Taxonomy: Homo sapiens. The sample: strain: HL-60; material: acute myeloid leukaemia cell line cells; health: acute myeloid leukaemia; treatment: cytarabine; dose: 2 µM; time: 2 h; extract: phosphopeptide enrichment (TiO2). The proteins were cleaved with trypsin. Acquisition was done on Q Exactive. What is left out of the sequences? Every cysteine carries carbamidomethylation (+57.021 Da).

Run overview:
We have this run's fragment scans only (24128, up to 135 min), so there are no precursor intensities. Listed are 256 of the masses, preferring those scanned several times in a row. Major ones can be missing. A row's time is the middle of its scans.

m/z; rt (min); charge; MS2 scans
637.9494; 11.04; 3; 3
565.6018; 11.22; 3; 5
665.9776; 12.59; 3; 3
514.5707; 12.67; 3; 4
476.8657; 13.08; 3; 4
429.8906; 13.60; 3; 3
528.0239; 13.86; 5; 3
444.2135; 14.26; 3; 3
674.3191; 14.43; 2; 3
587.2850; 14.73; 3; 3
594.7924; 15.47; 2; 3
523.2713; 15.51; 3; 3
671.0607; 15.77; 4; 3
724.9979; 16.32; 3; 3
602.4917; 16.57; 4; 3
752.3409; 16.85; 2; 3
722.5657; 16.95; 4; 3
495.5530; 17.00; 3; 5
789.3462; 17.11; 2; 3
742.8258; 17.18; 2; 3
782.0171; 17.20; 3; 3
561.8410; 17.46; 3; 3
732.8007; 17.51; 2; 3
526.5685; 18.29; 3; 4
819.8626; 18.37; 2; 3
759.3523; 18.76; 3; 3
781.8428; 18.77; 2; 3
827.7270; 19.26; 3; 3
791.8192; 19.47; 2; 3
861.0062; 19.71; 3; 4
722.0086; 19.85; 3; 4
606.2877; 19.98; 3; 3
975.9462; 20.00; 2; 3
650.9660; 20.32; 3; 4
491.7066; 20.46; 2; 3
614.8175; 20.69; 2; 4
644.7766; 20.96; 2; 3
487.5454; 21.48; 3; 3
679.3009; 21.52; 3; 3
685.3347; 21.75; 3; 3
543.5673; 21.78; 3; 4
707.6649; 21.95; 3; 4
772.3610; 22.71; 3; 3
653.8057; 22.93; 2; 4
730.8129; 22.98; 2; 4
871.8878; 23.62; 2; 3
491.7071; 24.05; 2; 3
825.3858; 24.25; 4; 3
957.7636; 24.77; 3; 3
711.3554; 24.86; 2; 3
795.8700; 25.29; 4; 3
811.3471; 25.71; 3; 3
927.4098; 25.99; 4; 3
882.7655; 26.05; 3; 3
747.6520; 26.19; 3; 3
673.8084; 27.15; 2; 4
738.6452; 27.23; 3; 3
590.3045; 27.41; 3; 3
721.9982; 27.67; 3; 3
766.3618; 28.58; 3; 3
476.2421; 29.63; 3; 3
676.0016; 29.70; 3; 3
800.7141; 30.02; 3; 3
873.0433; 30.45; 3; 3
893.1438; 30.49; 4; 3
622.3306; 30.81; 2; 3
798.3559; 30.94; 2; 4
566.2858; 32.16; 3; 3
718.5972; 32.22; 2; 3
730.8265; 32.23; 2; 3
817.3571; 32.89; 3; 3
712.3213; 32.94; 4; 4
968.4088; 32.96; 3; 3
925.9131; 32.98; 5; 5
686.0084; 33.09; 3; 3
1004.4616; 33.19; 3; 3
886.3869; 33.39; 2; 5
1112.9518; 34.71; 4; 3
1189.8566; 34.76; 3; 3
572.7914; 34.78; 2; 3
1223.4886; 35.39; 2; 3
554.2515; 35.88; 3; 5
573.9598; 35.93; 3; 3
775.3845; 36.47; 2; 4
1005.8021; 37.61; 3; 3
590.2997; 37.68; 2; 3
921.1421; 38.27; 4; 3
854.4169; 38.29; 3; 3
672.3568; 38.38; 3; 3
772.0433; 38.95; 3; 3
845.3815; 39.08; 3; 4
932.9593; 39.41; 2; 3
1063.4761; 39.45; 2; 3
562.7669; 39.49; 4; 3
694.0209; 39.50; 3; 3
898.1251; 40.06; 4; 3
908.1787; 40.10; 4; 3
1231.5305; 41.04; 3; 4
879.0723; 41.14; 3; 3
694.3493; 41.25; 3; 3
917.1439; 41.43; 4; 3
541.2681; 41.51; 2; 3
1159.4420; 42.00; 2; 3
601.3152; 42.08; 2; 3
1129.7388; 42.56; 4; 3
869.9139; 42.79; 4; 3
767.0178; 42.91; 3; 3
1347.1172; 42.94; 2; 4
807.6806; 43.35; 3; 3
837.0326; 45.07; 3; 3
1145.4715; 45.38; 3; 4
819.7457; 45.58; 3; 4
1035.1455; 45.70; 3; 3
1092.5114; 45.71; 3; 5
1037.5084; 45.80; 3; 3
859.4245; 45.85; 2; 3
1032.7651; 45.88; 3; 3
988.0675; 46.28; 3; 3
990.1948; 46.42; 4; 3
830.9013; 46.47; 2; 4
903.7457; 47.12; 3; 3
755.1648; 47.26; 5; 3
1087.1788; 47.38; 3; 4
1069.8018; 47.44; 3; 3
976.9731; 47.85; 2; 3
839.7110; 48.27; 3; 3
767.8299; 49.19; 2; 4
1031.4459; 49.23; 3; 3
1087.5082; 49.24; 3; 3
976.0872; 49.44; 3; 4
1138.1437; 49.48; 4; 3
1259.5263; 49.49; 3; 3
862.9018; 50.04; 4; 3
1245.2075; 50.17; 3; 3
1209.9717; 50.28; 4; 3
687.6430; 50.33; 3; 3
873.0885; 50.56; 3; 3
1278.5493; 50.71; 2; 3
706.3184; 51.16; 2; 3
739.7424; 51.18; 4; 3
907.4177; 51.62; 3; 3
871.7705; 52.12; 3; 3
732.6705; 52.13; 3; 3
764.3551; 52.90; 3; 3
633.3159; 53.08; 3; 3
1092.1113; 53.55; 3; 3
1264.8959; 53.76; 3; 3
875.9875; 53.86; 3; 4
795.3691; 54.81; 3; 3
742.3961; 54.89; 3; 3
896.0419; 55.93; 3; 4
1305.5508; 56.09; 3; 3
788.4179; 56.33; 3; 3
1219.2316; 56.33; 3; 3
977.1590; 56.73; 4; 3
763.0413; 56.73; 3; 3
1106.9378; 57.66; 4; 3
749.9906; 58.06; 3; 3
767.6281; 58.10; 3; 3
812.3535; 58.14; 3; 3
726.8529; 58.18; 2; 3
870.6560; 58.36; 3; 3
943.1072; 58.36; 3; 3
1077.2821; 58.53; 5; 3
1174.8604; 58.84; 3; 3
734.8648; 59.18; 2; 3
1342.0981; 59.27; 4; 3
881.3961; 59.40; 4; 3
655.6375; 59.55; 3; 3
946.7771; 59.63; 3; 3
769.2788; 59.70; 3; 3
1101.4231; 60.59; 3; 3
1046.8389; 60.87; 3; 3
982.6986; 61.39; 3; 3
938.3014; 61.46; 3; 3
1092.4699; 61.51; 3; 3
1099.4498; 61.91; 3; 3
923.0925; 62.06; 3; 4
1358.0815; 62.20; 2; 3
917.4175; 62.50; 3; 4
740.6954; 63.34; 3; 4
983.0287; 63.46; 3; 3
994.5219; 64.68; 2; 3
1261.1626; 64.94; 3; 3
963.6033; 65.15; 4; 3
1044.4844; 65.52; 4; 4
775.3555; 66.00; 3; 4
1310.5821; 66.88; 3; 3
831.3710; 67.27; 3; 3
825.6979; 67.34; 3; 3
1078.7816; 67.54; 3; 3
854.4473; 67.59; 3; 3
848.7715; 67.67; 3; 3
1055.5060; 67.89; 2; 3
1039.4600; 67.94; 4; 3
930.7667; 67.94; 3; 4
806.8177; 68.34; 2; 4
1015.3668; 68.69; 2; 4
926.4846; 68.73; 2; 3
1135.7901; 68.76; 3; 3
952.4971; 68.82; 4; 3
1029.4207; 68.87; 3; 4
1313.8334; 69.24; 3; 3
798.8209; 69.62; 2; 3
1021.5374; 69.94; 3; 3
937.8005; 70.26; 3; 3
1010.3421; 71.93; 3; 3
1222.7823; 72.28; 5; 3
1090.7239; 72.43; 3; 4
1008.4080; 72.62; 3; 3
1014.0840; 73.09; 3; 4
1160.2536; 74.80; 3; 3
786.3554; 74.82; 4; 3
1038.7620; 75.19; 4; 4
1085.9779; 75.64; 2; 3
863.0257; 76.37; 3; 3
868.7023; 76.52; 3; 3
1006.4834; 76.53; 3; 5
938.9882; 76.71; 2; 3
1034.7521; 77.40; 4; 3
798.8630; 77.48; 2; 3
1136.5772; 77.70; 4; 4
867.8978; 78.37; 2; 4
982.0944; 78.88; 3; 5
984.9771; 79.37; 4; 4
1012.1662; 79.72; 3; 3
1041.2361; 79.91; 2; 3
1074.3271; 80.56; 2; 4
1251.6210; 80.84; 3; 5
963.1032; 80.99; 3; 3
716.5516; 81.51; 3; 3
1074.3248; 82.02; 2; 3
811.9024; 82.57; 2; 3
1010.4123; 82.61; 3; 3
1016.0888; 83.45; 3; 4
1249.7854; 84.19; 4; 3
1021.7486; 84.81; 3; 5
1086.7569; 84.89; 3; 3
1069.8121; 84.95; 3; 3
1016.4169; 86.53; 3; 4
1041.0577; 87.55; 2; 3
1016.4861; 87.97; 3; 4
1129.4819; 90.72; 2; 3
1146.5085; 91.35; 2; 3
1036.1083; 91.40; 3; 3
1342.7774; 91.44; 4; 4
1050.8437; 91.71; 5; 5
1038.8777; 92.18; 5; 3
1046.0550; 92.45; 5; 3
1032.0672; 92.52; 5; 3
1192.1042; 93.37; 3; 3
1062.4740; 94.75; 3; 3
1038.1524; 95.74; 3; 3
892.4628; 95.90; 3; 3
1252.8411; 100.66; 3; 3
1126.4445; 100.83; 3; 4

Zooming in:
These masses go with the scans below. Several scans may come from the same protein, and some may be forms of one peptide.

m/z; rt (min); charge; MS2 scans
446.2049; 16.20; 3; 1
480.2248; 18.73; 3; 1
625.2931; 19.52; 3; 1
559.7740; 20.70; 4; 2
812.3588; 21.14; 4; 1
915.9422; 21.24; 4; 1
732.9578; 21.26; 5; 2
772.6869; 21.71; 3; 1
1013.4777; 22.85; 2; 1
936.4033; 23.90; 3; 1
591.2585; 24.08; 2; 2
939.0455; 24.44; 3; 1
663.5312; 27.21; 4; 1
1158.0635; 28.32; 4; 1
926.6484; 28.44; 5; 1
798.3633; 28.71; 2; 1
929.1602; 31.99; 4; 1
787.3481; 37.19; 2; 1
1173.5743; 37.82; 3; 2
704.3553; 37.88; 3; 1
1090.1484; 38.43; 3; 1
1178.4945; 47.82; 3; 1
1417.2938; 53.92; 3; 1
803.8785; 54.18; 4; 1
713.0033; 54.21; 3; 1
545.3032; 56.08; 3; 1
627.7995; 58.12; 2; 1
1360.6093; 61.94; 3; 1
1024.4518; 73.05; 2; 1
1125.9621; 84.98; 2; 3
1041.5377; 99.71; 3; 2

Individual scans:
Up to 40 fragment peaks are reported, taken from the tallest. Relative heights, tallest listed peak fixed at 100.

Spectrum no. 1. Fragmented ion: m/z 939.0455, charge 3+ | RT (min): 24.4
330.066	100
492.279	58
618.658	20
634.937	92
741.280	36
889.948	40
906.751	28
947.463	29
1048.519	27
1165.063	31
Interpretation: S[+79.9663]ETSTSDNTETYQENTSSSGHPTFK
How sure: very weak
Runners-up: SETS[+79.9663]TSDNTETYQENTSSSGHPTFK [very weak]; SETSTS[+79.9663]DNTETYQENTSSSGHPTFK [very weak]; SETST[+79.9663]SDNTETYQENTSSSGHPTFK [very weak]
Localization is not certain.
Source protein: E3 ubiquitin-protein ligase RNF138 (RNF138, Q8WVD3), if the peptide is right
Annotation (best match): 492.279 y4 | 947.463 y9 | 1048.519 y10

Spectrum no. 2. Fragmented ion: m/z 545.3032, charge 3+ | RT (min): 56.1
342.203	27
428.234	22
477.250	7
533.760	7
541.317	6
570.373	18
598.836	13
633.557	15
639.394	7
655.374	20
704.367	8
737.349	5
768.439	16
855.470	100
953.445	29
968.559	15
Interpretation: LSKTGVPDGIMQFIK
How sure: very weak
Runners-up: none close
Source protein: General transcription and DNA repair factor IIH helicase/translocase subunit XPB (ERCC3, P19447), if the peptide is right
Annotation: 342.203 b7++ | 855.470 b9 | 428.234 b9++ | 968.559 b10

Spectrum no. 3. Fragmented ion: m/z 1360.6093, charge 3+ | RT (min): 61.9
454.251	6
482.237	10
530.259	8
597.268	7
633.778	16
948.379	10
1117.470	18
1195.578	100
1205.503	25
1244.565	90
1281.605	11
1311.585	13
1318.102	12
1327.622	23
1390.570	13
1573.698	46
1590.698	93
Interpretation: HSSEESGYASVAGQSLPGPMVDQS[+79.9663]PSVSTSFGLSAMSPTK via the M+2 peak
How sure: very weak
Runners-up: HSSEESGYASVAGQSLPGPMVDQSPSVS[+79.9663]TSFGLSAMSPTK via the M+2 peak [very weak]; HSSEESGYASVAGQSLPGPMVDQSPSVSTSFGLSAMS[+79.9663]PTK via the M+2 peak [very weak]; HSSEESGYASVAGQSLPGPMVDQSPS[+79.9663]VSTSFGLSAMSPTK via the M+2 peak [very weak]
Localization is not certain.
Source protein: Zinc finger and BTB domain-containing protein 16 (ZBTB16, Q05516), if the peptide is right
Annotation (best match): 1244.565 y24++ | 948.379 b9 | 1205.503 b12 | 1390.570 b14 | 1590.698 b16 | 1195.578 y24-H3PO4++ | 1573.698 b16-NH3 | 597.268 internal PGPMVD

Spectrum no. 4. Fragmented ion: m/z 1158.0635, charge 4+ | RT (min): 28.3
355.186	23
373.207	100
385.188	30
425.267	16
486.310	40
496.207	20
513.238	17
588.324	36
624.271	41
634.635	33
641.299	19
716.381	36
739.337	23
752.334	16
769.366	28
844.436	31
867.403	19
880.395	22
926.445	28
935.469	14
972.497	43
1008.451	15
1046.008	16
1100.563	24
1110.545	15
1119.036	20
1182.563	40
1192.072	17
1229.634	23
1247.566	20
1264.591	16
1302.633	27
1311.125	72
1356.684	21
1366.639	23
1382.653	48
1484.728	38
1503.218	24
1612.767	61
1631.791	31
Interpretation: STAILPEQQQQQQQQQQQQQQQQQQQQQQQQQQYHIR
How sure: strong
Runners-up: none close
Source protein: Mediator of RNA polymerase II transcription subunit 12 (MED12, Q93074)
Annotation: 425.267 y3 | 588.324 y4 | 716.381 y5 | 844.436 y6 | 972.497 y7 | 1100.563 y8 | 1356.684 y10 | 1484.728 y11 | 1612.767 y12 | 373.207 b4 | 926.445 y14-NH3++ | 1182.563 y18-NH3++ | 513.238 internal QQQQ | 739.337 internal PEQQQQ

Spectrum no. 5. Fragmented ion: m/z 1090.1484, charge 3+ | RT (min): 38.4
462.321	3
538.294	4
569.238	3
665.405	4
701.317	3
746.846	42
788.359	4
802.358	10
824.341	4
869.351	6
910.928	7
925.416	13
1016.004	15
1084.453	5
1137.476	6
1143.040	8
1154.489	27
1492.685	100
Interpretation: QTNNQNWGS[+79.9663]QPIAQQPLQGGDHSGNYGYK via the M+1 peak
How sure: weak
Runners-up: QT[+79.9663]NNQNWGSQPIAQQPLQGGDHSGNYGYK via the M+1 peak [very weak]
Localization is not certain.
Source protein: Heterogeneous nuclear ribonucleoprotein Q (SYNCRIP, O60506), if the peptide is right
Annotation (best match): 788.359 y7 | 925.416 y8 | 1154.489 y11 | 1492.685 y14 | 746.846 y14++ | 802.358 y15-NH3++ | 569.238 b5-NH3 | 869.351 b7-NH3

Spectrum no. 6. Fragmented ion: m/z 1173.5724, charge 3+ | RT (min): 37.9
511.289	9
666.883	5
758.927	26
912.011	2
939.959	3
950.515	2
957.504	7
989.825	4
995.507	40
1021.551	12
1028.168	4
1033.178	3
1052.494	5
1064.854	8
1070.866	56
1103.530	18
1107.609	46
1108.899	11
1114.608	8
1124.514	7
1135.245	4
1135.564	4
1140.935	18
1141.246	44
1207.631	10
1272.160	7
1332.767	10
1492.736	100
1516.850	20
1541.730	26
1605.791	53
Interpretation: PLPEPSEQEGESVKAS[+79.9663]QEPSPKPGTEVIPAAPR
How sure: strong
Runners-up: none close
Source protein: FLYWCH family member 2 (FLYWCH2, Q96CP2)
Annotation: 511.289 y5 | 1107.609 y11 | 1332.767 y13 | 666.883 y13++ | 1516.850 y15 | 758.927 y15++ | 1541.730 y29++ | 1103.530 y31+++ | 957.504 y19-H3PO4++ | 1021.551 y20-H3PO4++ | 1114.608 y22-H3PO4++ | 1207.631 y24-H3PO4++ | 1272.160 y25-H3PO4++ | 1492.736 y29-H3PO4++ | 1605.791 y31-H3PO4++

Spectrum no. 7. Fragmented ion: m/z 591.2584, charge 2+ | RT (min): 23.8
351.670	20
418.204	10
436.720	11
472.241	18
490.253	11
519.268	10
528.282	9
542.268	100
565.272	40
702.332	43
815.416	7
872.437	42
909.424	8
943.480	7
Interpretation: S[+79.9663]AAGLHFQDR
How sure: very strong
Runners-up: none close
Source protein: PML-RARA-regulated adapter molecule 1 (PRAM1, Q96QH2)
Annotation: 418.204 y3 | 565.272 y4 | 702.332 y5 | 351.670 y5++ | 815.416 y6 | 872.437 y7 | 436.720 y7++ | 943.480 y8 | 472.241 y8++ | 519.268 b6-H3PO4 | 909.424 b9-H3PO4 | 542.268 parent-H3PO4++

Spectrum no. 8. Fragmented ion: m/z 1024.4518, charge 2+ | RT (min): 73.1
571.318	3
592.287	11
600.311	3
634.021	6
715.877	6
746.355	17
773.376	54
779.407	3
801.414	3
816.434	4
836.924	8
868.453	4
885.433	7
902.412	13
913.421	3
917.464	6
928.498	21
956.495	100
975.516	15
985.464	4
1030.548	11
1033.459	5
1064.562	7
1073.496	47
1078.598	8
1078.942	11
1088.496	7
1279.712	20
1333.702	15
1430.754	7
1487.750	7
Interpretation: S[+79.9663]FDMGGETLLSVCPMVPK
How sure: strong
Runners-up: none close
Source protein: Potassium voltage-gated channel subfamily KQT member 5 (KCNQ5, Q9NR82)
Annotation: 571.318 y5 | 917.464 y8 | 1030.548 y9 | 1430.754 y13 | 715.877 y13++ | 1487.750 y14 | 1033.459 b10-H3PO4

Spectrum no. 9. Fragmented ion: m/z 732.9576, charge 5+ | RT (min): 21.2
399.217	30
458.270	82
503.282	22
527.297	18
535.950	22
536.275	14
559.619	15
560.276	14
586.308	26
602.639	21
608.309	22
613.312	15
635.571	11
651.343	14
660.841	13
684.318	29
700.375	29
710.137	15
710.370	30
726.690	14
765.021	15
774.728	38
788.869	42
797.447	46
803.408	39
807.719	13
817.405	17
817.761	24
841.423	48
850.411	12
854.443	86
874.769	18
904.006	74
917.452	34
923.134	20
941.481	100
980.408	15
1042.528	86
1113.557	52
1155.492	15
Interpretation: S[+79.9663]RGPPRPRPAPAVGEAEDKENQQATSGPNQPSVR
How sure: strong
Runners-up: none close
Source protein: Y-box-binding protein 3 (YBX3, P16989)
Annotation: 458.270 y4 | 700.375 y6 | 399.217 y7++ | 854.443 y8 | 941.481 y9 | 1042.528 y10 | 1113.557 y11 | 660.841 b12++ | 710.370 b13++ | 803.408 b15++ | 559.619 b16+++ | 602.639 b17+++ | 726.690 b20+++

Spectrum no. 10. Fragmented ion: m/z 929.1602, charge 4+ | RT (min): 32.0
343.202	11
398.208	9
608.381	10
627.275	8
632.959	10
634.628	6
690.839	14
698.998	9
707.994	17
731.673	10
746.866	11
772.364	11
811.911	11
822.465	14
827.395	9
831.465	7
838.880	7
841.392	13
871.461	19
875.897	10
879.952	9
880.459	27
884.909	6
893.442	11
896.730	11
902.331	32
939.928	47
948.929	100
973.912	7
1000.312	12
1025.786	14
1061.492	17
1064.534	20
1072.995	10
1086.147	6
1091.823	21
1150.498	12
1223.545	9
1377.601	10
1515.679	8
Interpretation: RLLGPAPEDDGGHNDHSQPQASQDQDSHTLS[+79.9663]PQV
How sure: very weak
Runners-up: RLLGPAPEDDGGHNDHSQPQASQDQDS[+79.9663]HTLSPQV [very weak]; RLLGPAPEDDGGHNDHSQPQASQDQDSHT[+79.9663]LSPQV [very weak]; RLLGPAPEDDGGHNDHSQPQAS[+79.9663]QDQDSHTLSPQV [very weak]
Localization is not certain.
Source protein: Zinc finger protein 592 (ZNF592, Q92610), if the peptide is right
Annotation (best match): 343.202 y3 | 608.381 b6 | 1064.534 b10 | 841.392 b16++ | 884.909 b17++ | 948.929 b18++ | 632.959 b18+++ | 1061.492 b20++ | 707.994 b20+++ | 731.673 b21+++ | 875.897 b17-H2O++ | 939.928 b18-H2O++ | 627.275 internal PQASQD

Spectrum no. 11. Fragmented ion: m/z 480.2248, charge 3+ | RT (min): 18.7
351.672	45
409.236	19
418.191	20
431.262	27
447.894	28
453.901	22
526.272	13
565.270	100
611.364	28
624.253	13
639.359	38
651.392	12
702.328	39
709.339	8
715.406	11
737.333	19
Compared with scan 7, this peptide measures about 257.15 Da heavier. Recurring here: scan 7's y4, y5 and y5++.
Interpretation: TRS[+79.9663]AAGLHFQDR
How sure: weak
Runners-up: T[+79.9663]RSAAGLHFQDR [very weak]
Localization is not certain.
Source protein: PML-RARA-regulated adapter molecule 1 (PRAM1, Q96QH2)
Annotation (best match): 565.270 y4 | 702.328 y5 | 351.672 y5++ | 624.253 b6 | 737.333 b7 | 526.272 b6-H3PO4 | 639.359 b7-H3PO4 | 709.339 a7

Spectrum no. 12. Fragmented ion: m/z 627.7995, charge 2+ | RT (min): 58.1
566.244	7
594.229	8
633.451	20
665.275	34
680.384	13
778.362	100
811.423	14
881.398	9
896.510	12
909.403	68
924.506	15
Interpretation: RGS[+79.9663]NVALMLDV
How sure: very strong
Runners-up: none close
Source protein: Tyrosine-protein phosphatase non-receptor type 7 (PTPN7, P35236)
Annotation: 594.229 b5 | 665.275 b6 | 778.362 b7 | 909.403 b8 | 680.384 b7-H3PO4 | 811.423 b8-H3PO4 | 924.506 b9-H3PO4 | 566.244 a5

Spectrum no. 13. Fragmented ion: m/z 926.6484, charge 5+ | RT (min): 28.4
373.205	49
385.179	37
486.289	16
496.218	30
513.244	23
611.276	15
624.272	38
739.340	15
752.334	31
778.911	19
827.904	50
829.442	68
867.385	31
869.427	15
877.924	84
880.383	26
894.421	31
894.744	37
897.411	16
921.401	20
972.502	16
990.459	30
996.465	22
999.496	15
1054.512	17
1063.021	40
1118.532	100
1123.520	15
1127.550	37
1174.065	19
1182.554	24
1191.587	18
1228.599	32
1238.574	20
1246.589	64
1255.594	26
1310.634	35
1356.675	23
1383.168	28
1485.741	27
The same neutral mass as scan 4, at another charge and at about the same time. The peaks in common include scan 4's b4, y7 and y10.
Interpretation: STAILPEQQQQQQQQQQQQQQQQQQQQQQQQQQYHIR
How sure: weak
Runners-up: none close
Source protein: Mediator of RNA polymerase II transcription subunit 12 (MED12, Q93074), if the peptide is right
Annotation: 972.502 y7 | 1228.599 y9 | 1356.675 y10 | 1063.021 y16++ | 1383.168 y21++ | 373.205 b4 | 486.289 b5 | 990.459 y15-NH3++ | 1054.512 y16-NH3++ | 1118.532 y17-NH3++ | 1182.554 y18-NH3++ | 1246.589 y19-NH3++ | 1310.634 y20-NH3++ | 385.179 internal QQQ | 513.244 internal QQQQ | 611.276 internal PEQQQ | 739.340 internal PEQQQQ

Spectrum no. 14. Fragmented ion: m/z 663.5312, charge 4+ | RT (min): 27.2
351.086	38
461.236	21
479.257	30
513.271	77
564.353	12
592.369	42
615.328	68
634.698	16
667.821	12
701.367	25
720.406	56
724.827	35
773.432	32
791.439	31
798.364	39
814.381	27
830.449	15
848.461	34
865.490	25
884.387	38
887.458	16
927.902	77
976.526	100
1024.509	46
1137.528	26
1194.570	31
Interpretation: ATS[+79.9663]PSSSVSGDFDDGHHSVSTPGPSR
How sure: weak
Runners-up: ATSPS[+79.9663]SSVSGDFDDGHHSVSTPGPSR [very weak]; ATSPSS[+79.9663]SVSGDFDDGHHSVSTPGPSR [very weak]; AT[+79.9663]SPSSSVSGDFDDGHHSVSTPGPSR [very weak]
Localization is not certain.
Source protein: Protein polybromo-1 (PBRM1, Q86U86)
Annotation (best match): 513.271 y5 | 701.367 y7 | 887.458 y9 | 1024.509 y10 | 724.827 y14++ | 798.364 y15++ | 884.387 y17++ | 927.902 y18++

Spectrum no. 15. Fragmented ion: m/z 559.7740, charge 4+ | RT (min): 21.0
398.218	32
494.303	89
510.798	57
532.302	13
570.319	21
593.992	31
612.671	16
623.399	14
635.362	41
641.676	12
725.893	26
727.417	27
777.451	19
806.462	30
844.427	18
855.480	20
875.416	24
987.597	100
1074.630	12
Interpretation: SESGS[+79.9663]PSAGGHSKPPHSPLVLK
How sure: very weak
Runners-up: S[+79.9663]ESGSPSAGGHSKPPHSPLVLK [very weak]; SES[+79.9663]GSPSAGGHSKPPHSPLVLK [very weak]
Localization is not certain.
Source protein: Myc proto-oncogene protein (MYC, P01106), if the peptide is right
Annotation (best match): 987.597 y9 | 494.303 y9++ | 727.417 y14++ | 570.319 y17+++

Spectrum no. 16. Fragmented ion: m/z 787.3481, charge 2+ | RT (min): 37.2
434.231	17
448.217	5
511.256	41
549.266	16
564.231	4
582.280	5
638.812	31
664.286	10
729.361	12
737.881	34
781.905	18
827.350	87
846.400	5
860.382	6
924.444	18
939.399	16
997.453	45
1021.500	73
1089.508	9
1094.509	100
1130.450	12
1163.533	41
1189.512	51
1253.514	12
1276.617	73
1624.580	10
Interpretation: AQLS[+79.9663]PGIYDDTSAR
How sure: very strong
Runners-up: none close
Source protein: Nuclear receptor corepressor 1 (NCOR1, O75376)
Annotation: 434.231 y4 | 549.266 y5 | 664.286 y6 | 827.350 y7 | 997.453 y9 | 1094.509 y10 | 1163.533 y11-H3PO4 | 1276.617 y12-H3PO4 | 638.812 y12-H3PO4++

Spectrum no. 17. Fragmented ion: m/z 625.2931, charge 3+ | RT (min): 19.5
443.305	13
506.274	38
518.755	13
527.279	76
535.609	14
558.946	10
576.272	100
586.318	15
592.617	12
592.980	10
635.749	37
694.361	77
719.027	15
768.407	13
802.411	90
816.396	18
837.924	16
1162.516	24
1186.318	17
Interpretation: TAS[+79.9663]FSESRADEVAPAKK
How sure: strong
Runners-up: none close
Source protein: ATP-citrate synthase (ACLY, P53396)
Annotation: 443.305 y4 | 586.318 y11++ | 694.361 y13++ | 802.411 y15-H3PO4++ | 837.924 y16-H3PO4++

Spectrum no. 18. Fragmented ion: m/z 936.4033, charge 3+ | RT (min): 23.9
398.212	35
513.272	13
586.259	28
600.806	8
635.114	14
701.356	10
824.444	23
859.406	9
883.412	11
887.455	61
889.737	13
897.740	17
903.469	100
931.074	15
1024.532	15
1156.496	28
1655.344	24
Interpretation: RATS[+79.9663]PSSSVSGDFDDGHHSVSTPGPSR
How sure: weak
Runners-up: none close
Source protein: Protein polybromo-1 (PBRM1, Q86U86), if the peptide is right
Annotation: 513.272 y5 | 701.356 y7 | 887.455 y9 | 1024.532 y10 | 1156.496 y23++ | 600.806 y12-H2O++ | 398.212 b4-H3PO4

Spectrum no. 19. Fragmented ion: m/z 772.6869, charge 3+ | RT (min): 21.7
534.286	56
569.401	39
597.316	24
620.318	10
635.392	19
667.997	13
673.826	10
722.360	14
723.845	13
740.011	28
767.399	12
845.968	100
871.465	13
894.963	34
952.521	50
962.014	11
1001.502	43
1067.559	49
Interpretation: SESGS[+79.9663]PSAGGHSKPPHS[+79.9663]PLVLK
How sure: weak
Runners-up: SES[+79.9663]GSPSAGGHSKPPHS[+79.9663]PLVLK [very weak]
Localization is not certain.
Source protein: Myc proto-oncogene protein (MYC, P01106), if the peptide is right
Annotation (best match): 569.401 y5 | 1067.559 y9 | 534.286 y9++ | 767.399 y14++ | 894.963 y17++ | 845.968 y17-H3PO4++ | 1001.502 y20-H3PO4++

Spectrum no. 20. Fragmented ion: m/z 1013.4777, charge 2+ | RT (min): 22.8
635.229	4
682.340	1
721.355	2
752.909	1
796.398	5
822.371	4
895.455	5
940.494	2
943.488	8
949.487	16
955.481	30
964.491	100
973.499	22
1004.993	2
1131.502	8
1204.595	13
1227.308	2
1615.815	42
Interpretation: RSS[+79.9663]PSARPPDVPGQQPQAA
How sure: weak
Runners-up: none close
Source protein: E3 ubiquitin-protein ligase ZFP91 (ZFP91, Q96JP5), if the peptide is right
Annotation: 796.398 y8 | 895.455 y9 | 1204.595 y12 | 1615.815 y16 | 822.371 b7 | 1131.502 b10 | 964.491 parent-H3PO4++

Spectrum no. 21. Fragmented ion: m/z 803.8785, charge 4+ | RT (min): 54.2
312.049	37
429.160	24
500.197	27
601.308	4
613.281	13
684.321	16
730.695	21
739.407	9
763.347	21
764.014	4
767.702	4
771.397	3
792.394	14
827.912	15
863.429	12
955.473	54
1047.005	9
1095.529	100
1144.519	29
Interpretation: [+42.0106]-ADEAALALQPGGS[+79.9663]PSAAGADREAASSPAGEPLR
How sure: strong
Runners-up: none close
Source protein: NAD-dependent protein deacetylase sirtuin-1 (SIRT1, Q96EB6)
Annotation: 739.407 y7 | 792.394 y16++ | 827.912 y17++ | 863.429 y18++ | 955.473 y20++ | 1144.519 y24++ | 763.347 y24+++ | 429.160 b4 | 500.197 b5 | 613.281 b6 | 684.321 b7 | 1047.005 y23-H3PO4++ | 1095.529 y24-H3PO4++

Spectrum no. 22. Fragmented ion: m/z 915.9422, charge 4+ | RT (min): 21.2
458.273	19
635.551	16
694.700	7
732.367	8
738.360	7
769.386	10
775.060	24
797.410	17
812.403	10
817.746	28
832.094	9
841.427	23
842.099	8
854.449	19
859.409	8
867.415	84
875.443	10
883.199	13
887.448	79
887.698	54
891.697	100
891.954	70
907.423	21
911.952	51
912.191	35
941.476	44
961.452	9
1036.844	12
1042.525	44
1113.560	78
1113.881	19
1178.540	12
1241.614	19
The same neutral mass as scan 9, at another charge and at about the same time. The peaks in common include that scan's y4, y8, y9, y10 and y11.
Interpretation: S[+79.9663]RGPPRPRPAPAVGEAEDKENQQATSGPNQPSVR
How sure: weak
Runners-up: none close
Source protein: Y-box-binding protein 3 (YBX3, P16989), if the peptide is right
Annotation: 458.273 y4 | 854.449 y8 | 941.476 y9 | 1042.525 y10 | 1113.560 y11 | 1241.614 y12 | 907.423 b25+++ | 911.952 b18-H3PO4++

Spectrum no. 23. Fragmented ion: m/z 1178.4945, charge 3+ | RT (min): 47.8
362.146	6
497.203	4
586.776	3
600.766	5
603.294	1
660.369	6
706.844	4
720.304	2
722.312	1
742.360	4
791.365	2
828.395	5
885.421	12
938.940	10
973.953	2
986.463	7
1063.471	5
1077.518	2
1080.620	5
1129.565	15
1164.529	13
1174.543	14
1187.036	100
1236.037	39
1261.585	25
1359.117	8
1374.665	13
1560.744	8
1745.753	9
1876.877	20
Interpretation: TEMMQVDEVPSQDS[+79.9663]PGAAESSISGGMGDKVEER
How sure: weak
Runners-up: TEMMQVDEVPS[+79.9663]QDSPGAAESSISGGMGDKVEER [very weak]
Localization is not certain.
Source protein: Zinc finger and BTB domain-containing protein 16 (ZBTB16, Q05516), if the peptide is right
Annotation (best match): 660.369 y5 | 1077.518 y10 | 1164.529 y11 | 1876.877 y19 | 938.940 y19++ | 1236.037 y24++ | 720.304 b6 | 1187.036 y24-H3PO4++

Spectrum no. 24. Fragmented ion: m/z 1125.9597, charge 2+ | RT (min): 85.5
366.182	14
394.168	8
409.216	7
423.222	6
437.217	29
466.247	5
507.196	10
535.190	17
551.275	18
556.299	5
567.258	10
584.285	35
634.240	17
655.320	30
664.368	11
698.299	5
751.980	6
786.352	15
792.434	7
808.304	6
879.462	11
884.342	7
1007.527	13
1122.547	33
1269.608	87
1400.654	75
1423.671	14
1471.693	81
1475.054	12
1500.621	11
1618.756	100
Interpretation: AT[+79.9663]S[+79.9663]NVFAMFDQSQIQEFK
How sure: very strong
Runners-up: none close
Source protein: Myosin regulatory light polypeptide 9 (MYL9, P24844) (or a close relative)
Annotation: 423.222 y3 | 551.275 y4 | 664.368 y5 | 792.434 y6 | 879.462 y7 | 1007.527 y8 | 1122.547 y9 | 1269.608 y10 | 1400.654 y11 | 1471.693 y12 | 1618.756 y13 | 535.190 b5-H3PO4 | 884.342 b8-H3PO4

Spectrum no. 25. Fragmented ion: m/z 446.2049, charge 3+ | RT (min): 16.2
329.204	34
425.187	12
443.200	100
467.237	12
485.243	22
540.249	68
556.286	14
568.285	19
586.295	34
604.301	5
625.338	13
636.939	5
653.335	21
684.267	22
Interpretation: RGNDPLTSS[+79.9663]PGR
How sure: moderate
Runners-up: RGNDPLTS[+79.9663]SPGR [very weak]
Localization is not certain.
Source protein: DNA replication licensing factor MCM2 (MCM2, P49736)
Annotation (best match): 684.267 y6 | 443.200 b4 | 540.249 b5 | 653.335 b6 | 485.243 y5-H3PO4 | 586.295 y6-H3PO4 | 425.187 b4-H2O | 625.338 a6

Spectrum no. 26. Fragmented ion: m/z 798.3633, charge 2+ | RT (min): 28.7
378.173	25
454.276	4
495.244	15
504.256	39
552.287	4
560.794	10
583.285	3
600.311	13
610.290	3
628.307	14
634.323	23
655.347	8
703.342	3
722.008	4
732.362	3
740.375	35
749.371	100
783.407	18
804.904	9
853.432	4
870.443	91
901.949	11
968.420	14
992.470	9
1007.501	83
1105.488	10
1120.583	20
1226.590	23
Interpretation: TEFLHSQNSLS[+79.9663]PR
How sure: strong
Runners-up: none close
Source protein: Signal-induced proliferation-associated protein 1 (SIPA1, Q96FS4)
Annotation: 968.420 y8 | 1105.488 y9 | 378.173 b3 | 628.307 b5 | 454.276 y4-H3PO4 | 655.347 y6-H3PO4 | 783.407 y7-H3PO4 | 870.443 y8-H3PO4 | 1007.501 y9-H3PO4 | 504.256 y9-H3PO4++ | 1120.583 y10-H3PO4 | 560.794 y10-H3PO4++ | 634.323 y11-H3PO4++ | 610.290 b5-H2O | 1226.590 b11-H3PO4 | 600.311 a5 | 749.371 parent-H3PO4++

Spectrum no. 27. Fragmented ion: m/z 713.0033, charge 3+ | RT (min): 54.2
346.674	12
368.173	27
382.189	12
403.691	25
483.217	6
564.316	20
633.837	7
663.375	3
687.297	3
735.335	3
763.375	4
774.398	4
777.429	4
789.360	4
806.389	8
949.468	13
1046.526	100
Interpretation: IIS[+79.9663]KGTKDS[+79.9663]PSVCSNLAAK via the M+1 peak
How sure: very weak
Runners-up: IISKGT[+79.9663]KDS[+79.9663]PSVCSNLAAK via the M+1 peak [very weak]; IIS[+79.9663]KGT[+79.9663]KDSPSVCSNLAAK via the M+1 peak [very weak]
Localization is not certain.
Source protein: Zinc finger CCCH domain-containing protein 7B (ZC3H7B, Q9UGR2), if the peptide is right
Annotation (best match): 763.375 y7 | 382.189 y7++ | 949.468 y9 | 1046.526 y10 | 687.297 b12++

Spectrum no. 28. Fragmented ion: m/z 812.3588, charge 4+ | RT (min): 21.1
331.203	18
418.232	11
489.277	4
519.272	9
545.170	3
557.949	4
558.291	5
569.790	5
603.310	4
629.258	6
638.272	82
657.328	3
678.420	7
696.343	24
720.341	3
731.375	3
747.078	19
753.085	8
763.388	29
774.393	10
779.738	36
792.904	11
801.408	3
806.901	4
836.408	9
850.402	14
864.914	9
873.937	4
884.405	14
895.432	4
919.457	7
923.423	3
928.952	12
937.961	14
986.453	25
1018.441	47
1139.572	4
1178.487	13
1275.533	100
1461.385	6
Interpretation: KDPAFGGKHEAPSS[+79.9663]PISGQPCGDDQNASPSK
How sure: moderate
Runners-up: KDPAFGGKHEAPS[+79.9663]SPISGQPCGDDQNASPSK [very weak]
Localization is not certain.
Source protein: Nuclear receptor corepressor 1 (NCOR1, O75376)
Annotation (best match): 331.203 y3 | 418.232 y4 | 489.277 y5 | 603.310 y6 | 731.375 y7 | 1018.441 y10 | 1178.487 y11 | 1275.533 y12 | 638.272 y12++ | 569.790 b11++ | 850.402 b16++ | 986.453 b19++ | 629.258 y12-H2O++ | 696.343 b14-H3PO4++ | 801.408 b16-H3PO4++ | 545.170 internal PCGDD

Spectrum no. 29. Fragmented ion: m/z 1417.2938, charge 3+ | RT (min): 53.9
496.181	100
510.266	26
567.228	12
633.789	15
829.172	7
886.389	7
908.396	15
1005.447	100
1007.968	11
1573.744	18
Interpretation: ALSSQES[+79.9663]KPEHQGLAEPENDQLPEEYQQPPPFAPGYC via the M+2 peak
How sure: very weak
Runners-up: ALSSQESKPEHQGLAEPENDQLPEEY[+79.9663]QQPPPFAPGYC via the M+2 peak [very weak]; ALSS[+79.9663]QESKPEHQGLAEPENDQLPEEYQQPPPFAPGYC via the M+2 peak [very weak]; ALS[+79.9663]SQESKPEHQGLAEPENDQLPEEYQQPPPFAPGYC via the M+2 peak [very weak]
Localization is not certain.
Source protein: Hematopoietic SH2 domain-containing protein (HSH2D, Q96JZ2), if the peptide is right
Annotation (best match): 496.181 y4 | 567.228 y5 | 908.396 y8 | 1005.447 y9 | 1007.968 b19-H3PO4++

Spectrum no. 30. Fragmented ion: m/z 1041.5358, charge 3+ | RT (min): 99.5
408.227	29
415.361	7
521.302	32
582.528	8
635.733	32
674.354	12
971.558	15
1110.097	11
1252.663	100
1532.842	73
Interpretation: GS[+79.9663]PALLPSTPTMPLFPHVLDLLAPLDSSR
How sure: weak
Runners-up: none close
Source protein: Zinc finger CCCH domain-containing protein 7B (ZC3H7B, Q9UGR2), if the peptide is right
Annotation: 971.558 y9 | 1532.842 y14 | 1110.097 y20++ | 1252.663 y23++ | 408.227 b5-H3PO4 | 521.302 b6-H3PO4

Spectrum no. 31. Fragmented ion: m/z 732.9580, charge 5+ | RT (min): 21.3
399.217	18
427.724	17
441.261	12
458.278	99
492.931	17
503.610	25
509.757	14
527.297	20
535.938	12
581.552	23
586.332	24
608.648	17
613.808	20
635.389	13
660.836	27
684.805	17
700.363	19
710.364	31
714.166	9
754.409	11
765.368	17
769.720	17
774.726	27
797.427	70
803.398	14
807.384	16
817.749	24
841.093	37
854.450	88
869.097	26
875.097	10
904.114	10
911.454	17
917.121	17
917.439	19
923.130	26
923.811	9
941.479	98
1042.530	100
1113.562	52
The same precursor as scan 9 and at about the same time. Recurring here: scan 9's b15++, y4, y6, y7++, y8, y9, y10 and y11.
Interpretation: S[+79.9663]RGPPRPRPAPAVGEAEDKENQQATSGPNQPSVR
How sure: strong
Runners-up: none close
Source protein: Y-box-binding protein 3 (YBX3, P16989)
Annotation: 458.278 y4 | 586.332 y5 | 700.363 y6 | 797.427 y7 | 399.217 y7++ | 854.450 y8 | 427.724 y8++ | 941.479 y9 | 1042.530 y10 | 1113.562 y11 | 660.836 b12++ | 710.364 b13++ | 492.931 b14+++ | 803.398 b15++ | 535.938 b15+++ | 807.384 b22+++ | 754.409 b15-H3PO4++

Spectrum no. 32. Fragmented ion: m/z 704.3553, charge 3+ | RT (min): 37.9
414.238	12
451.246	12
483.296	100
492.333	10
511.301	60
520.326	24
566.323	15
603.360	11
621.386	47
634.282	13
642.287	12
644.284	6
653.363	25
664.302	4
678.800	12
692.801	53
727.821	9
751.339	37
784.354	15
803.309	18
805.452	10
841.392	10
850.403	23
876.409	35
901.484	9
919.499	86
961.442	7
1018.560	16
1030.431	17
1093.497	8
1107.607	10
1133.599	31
Interpretation: LGLHVTPSNVDQVST[+79.9663]PPAAK
How sure: strong
Runners-up: none close
Source protein: Bromodomain adjacent to zinc finger domain protein 1A (BAZ1A, Q9NRL2)
Annotation: 483.296 y5 | 664.302 y6 | 751.339 y7 | 850.403 y8 | 1093.497 y10 | 520.326 b5 | 805.452 b8 | 919.499 b9 | 1018.560 b10 | 1133.599 b11 | 566.323 y6-H3PO4 | 653.363 y7-H3PO4 | 961.442 y9-NH3 | 603.360 b6-H2O | 901.484 b9-H2O | 451.246 b9-H2O++ | 492.333 a5

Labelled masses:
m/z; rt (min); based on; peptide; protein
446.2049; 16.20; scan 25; RGNDPLTSS[+79.9663]PGR (site uncertain); MCM2
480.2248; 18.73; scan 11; TRS[+79.9663]AAGLHFQDR (site uncertain); PRAM1
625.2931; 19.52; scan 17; TAS[+79.9663]FSESRADEVAPAKK; ACLY
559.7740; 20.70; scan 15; SESGS[+79.9663]PSAGGHSKPPHSPLVLK (only a guess); MYC, if the peptide is right
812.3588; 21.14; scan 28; KDPAFGGKHEAPSS[+79.9663]PISGQPCGDDQNASPSK (site uncertain); NCOR1
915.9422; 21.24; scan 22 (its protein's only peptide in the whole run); S[+79.9663]RGPPRPRPAPAVGEAEDKENQQATSGPNQPSVR (uncertain); YBX3, if the peptide is right (rests on one peptide)
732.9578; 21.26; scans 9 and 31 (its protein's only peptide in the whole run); S[+79.9663]RGPPRPRPAPAVGEAEDKENQQATSGPNQPSVR; YBX3 (rests on one peptide)
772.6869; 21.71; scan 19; SESGS[+79.9663]PSAGGHSKPPHS[+79.9663]PLVLK (only a guess); MYC, if the peptide is right
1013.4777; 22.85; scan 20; RSS[+79.9663]PSARPPDVPGQQPQAA (uncertain); ZFP91, if the peptide is right
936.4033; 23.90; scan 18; RATS[+79.9663]PSSSVSGDFDDGHHSVSTPGPSR (uncertain); PBRM1, if the peptide is right
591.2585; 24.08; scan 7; S[+79.9663]AAGLHFQDR; PRAM1
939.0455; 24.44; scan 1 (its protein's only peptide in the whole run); S[+79.9663]ETSTSDNTETYQENTSSSGHPTFK (only a guess); RNF138, if the peptide is right (rests on one peptide)
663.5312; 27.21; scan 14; ATS[+79.9663]PSSSVSGDFDDGHHSVSTPGPSR (site uncertain); PBRM1
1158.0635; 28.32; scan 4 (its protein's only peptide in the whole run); STAILPEQQQQQQQQQQQQQQQQQQQQQQQQQQYHIR; MED12 (rests on one peptide)
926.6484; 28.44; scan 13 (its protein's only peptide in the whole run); STAILPEQQQQQQQQQQQQQQQQQQQQQQQQQQYHIR (uncertain); MED12, if the peptide is right (rests on one peptide)
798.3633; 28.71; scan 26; TEFLHSQNSLS[+79.9663]PR; SIPA1
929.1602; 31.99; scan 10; RLLGPAPEDDGGHNDHSQPQASQDQDSHTLS[+79.9663]PQV (only a guess); ZNF592, if the peptide is right
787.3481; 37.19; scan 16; AQLS[+79.9663]PGIYDDTSAR; NCOR1
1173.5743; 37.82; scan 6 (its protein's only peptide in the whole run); PLPEPSEQEGESVKAS[+79.9663]QEPSPKPGTEVIPAAPR; FLYWCH2 (rests on one peptide)
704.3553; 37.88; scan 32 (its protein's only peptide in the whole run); LGLHVTPSNVDQVST[+79.9663]PPAAK; BAZ1A (rests on one peptide)
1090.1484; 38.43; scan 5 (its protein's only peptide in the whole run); QTNNQNWGS[+79.9663]QPIAQQPLQGGDHSGNYGYK via the M+1 peak (only a guess); SYNCRIP, if the peptide is right (rests on one peptide)
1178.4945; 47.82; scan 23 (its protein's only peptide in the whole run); TEMMQVDEVPSQDS[+79.9663]PGAAESSISGGMGDKVEER (uncertain); ZBTB16, if the peptide is right (rests on one peptide)
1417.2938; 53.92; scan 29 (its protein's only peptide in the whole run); ALSSQES[+79.9663]KPEHQGLAEPENDQLPEEYQQPPPFAPGYC via the M+2 peak (only a guess); HSH2D, if the peptide is right (rests on one peptide)
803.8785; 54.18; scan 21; [+42.0106]-ADEAALALQPGGS[+79.9663]PSAAGADREAASSPAGEPLR; SIRT1
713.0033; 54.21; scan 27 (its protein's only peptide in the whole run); IIS[+79.9663]KGTKDS[+79.9663]PSVCSNLAAK via the M+1 peak (only a guess); ZC3H7B, if the peptide is right (rests on one peptide)
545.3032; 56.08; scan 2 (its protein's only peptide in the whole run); LSKTGVPDGIMQFIK (only a guess); ERCC3, if the peptide is right (rests on one peptide)
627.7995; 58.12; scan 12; RGS[+79.9663]NVALMLDV; PTPN7
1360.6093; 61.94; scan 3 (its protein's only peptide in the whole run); HSSEESGYASVAGQSLPGPMVDQS[+79.9663]PSVSTSFGLSAMSPTK via the M+2 peak (only a guess); ZBTB16, if the peptide is right (rests on one peptide)
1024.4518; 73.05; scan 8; S[+79.9663]FDMGGETLLSVCPMVPK; KCNQ5
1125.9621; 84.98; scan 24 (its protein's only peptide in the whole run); AT[+79.9663]S[+79.9663]NVFAMFDQSQIQEFK; MYL9 (or a close relative) (rests on one peptide)
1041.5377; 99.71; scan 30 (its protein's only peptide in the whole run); GS[+79.9663]PALLPSTPTMPLFPHVLDLLAPLDSSR (uncertain); ZC3H7B, if the peptide is right (rests on one peptide)

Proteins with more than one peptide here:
- Scans 7 and 11: 2 peptides of PML-RARA-regulated adapter molecule 1 (PRAM1, Q96QH2). These scans cover residues 482-493 of its 670 residues.
- Scans 16 and 28: 2 peptides of Nuclear receptor corepressor 1 (NCOR1, O75376). These scans cover residues 145-175 and 1469-1482 of its 2440 residues.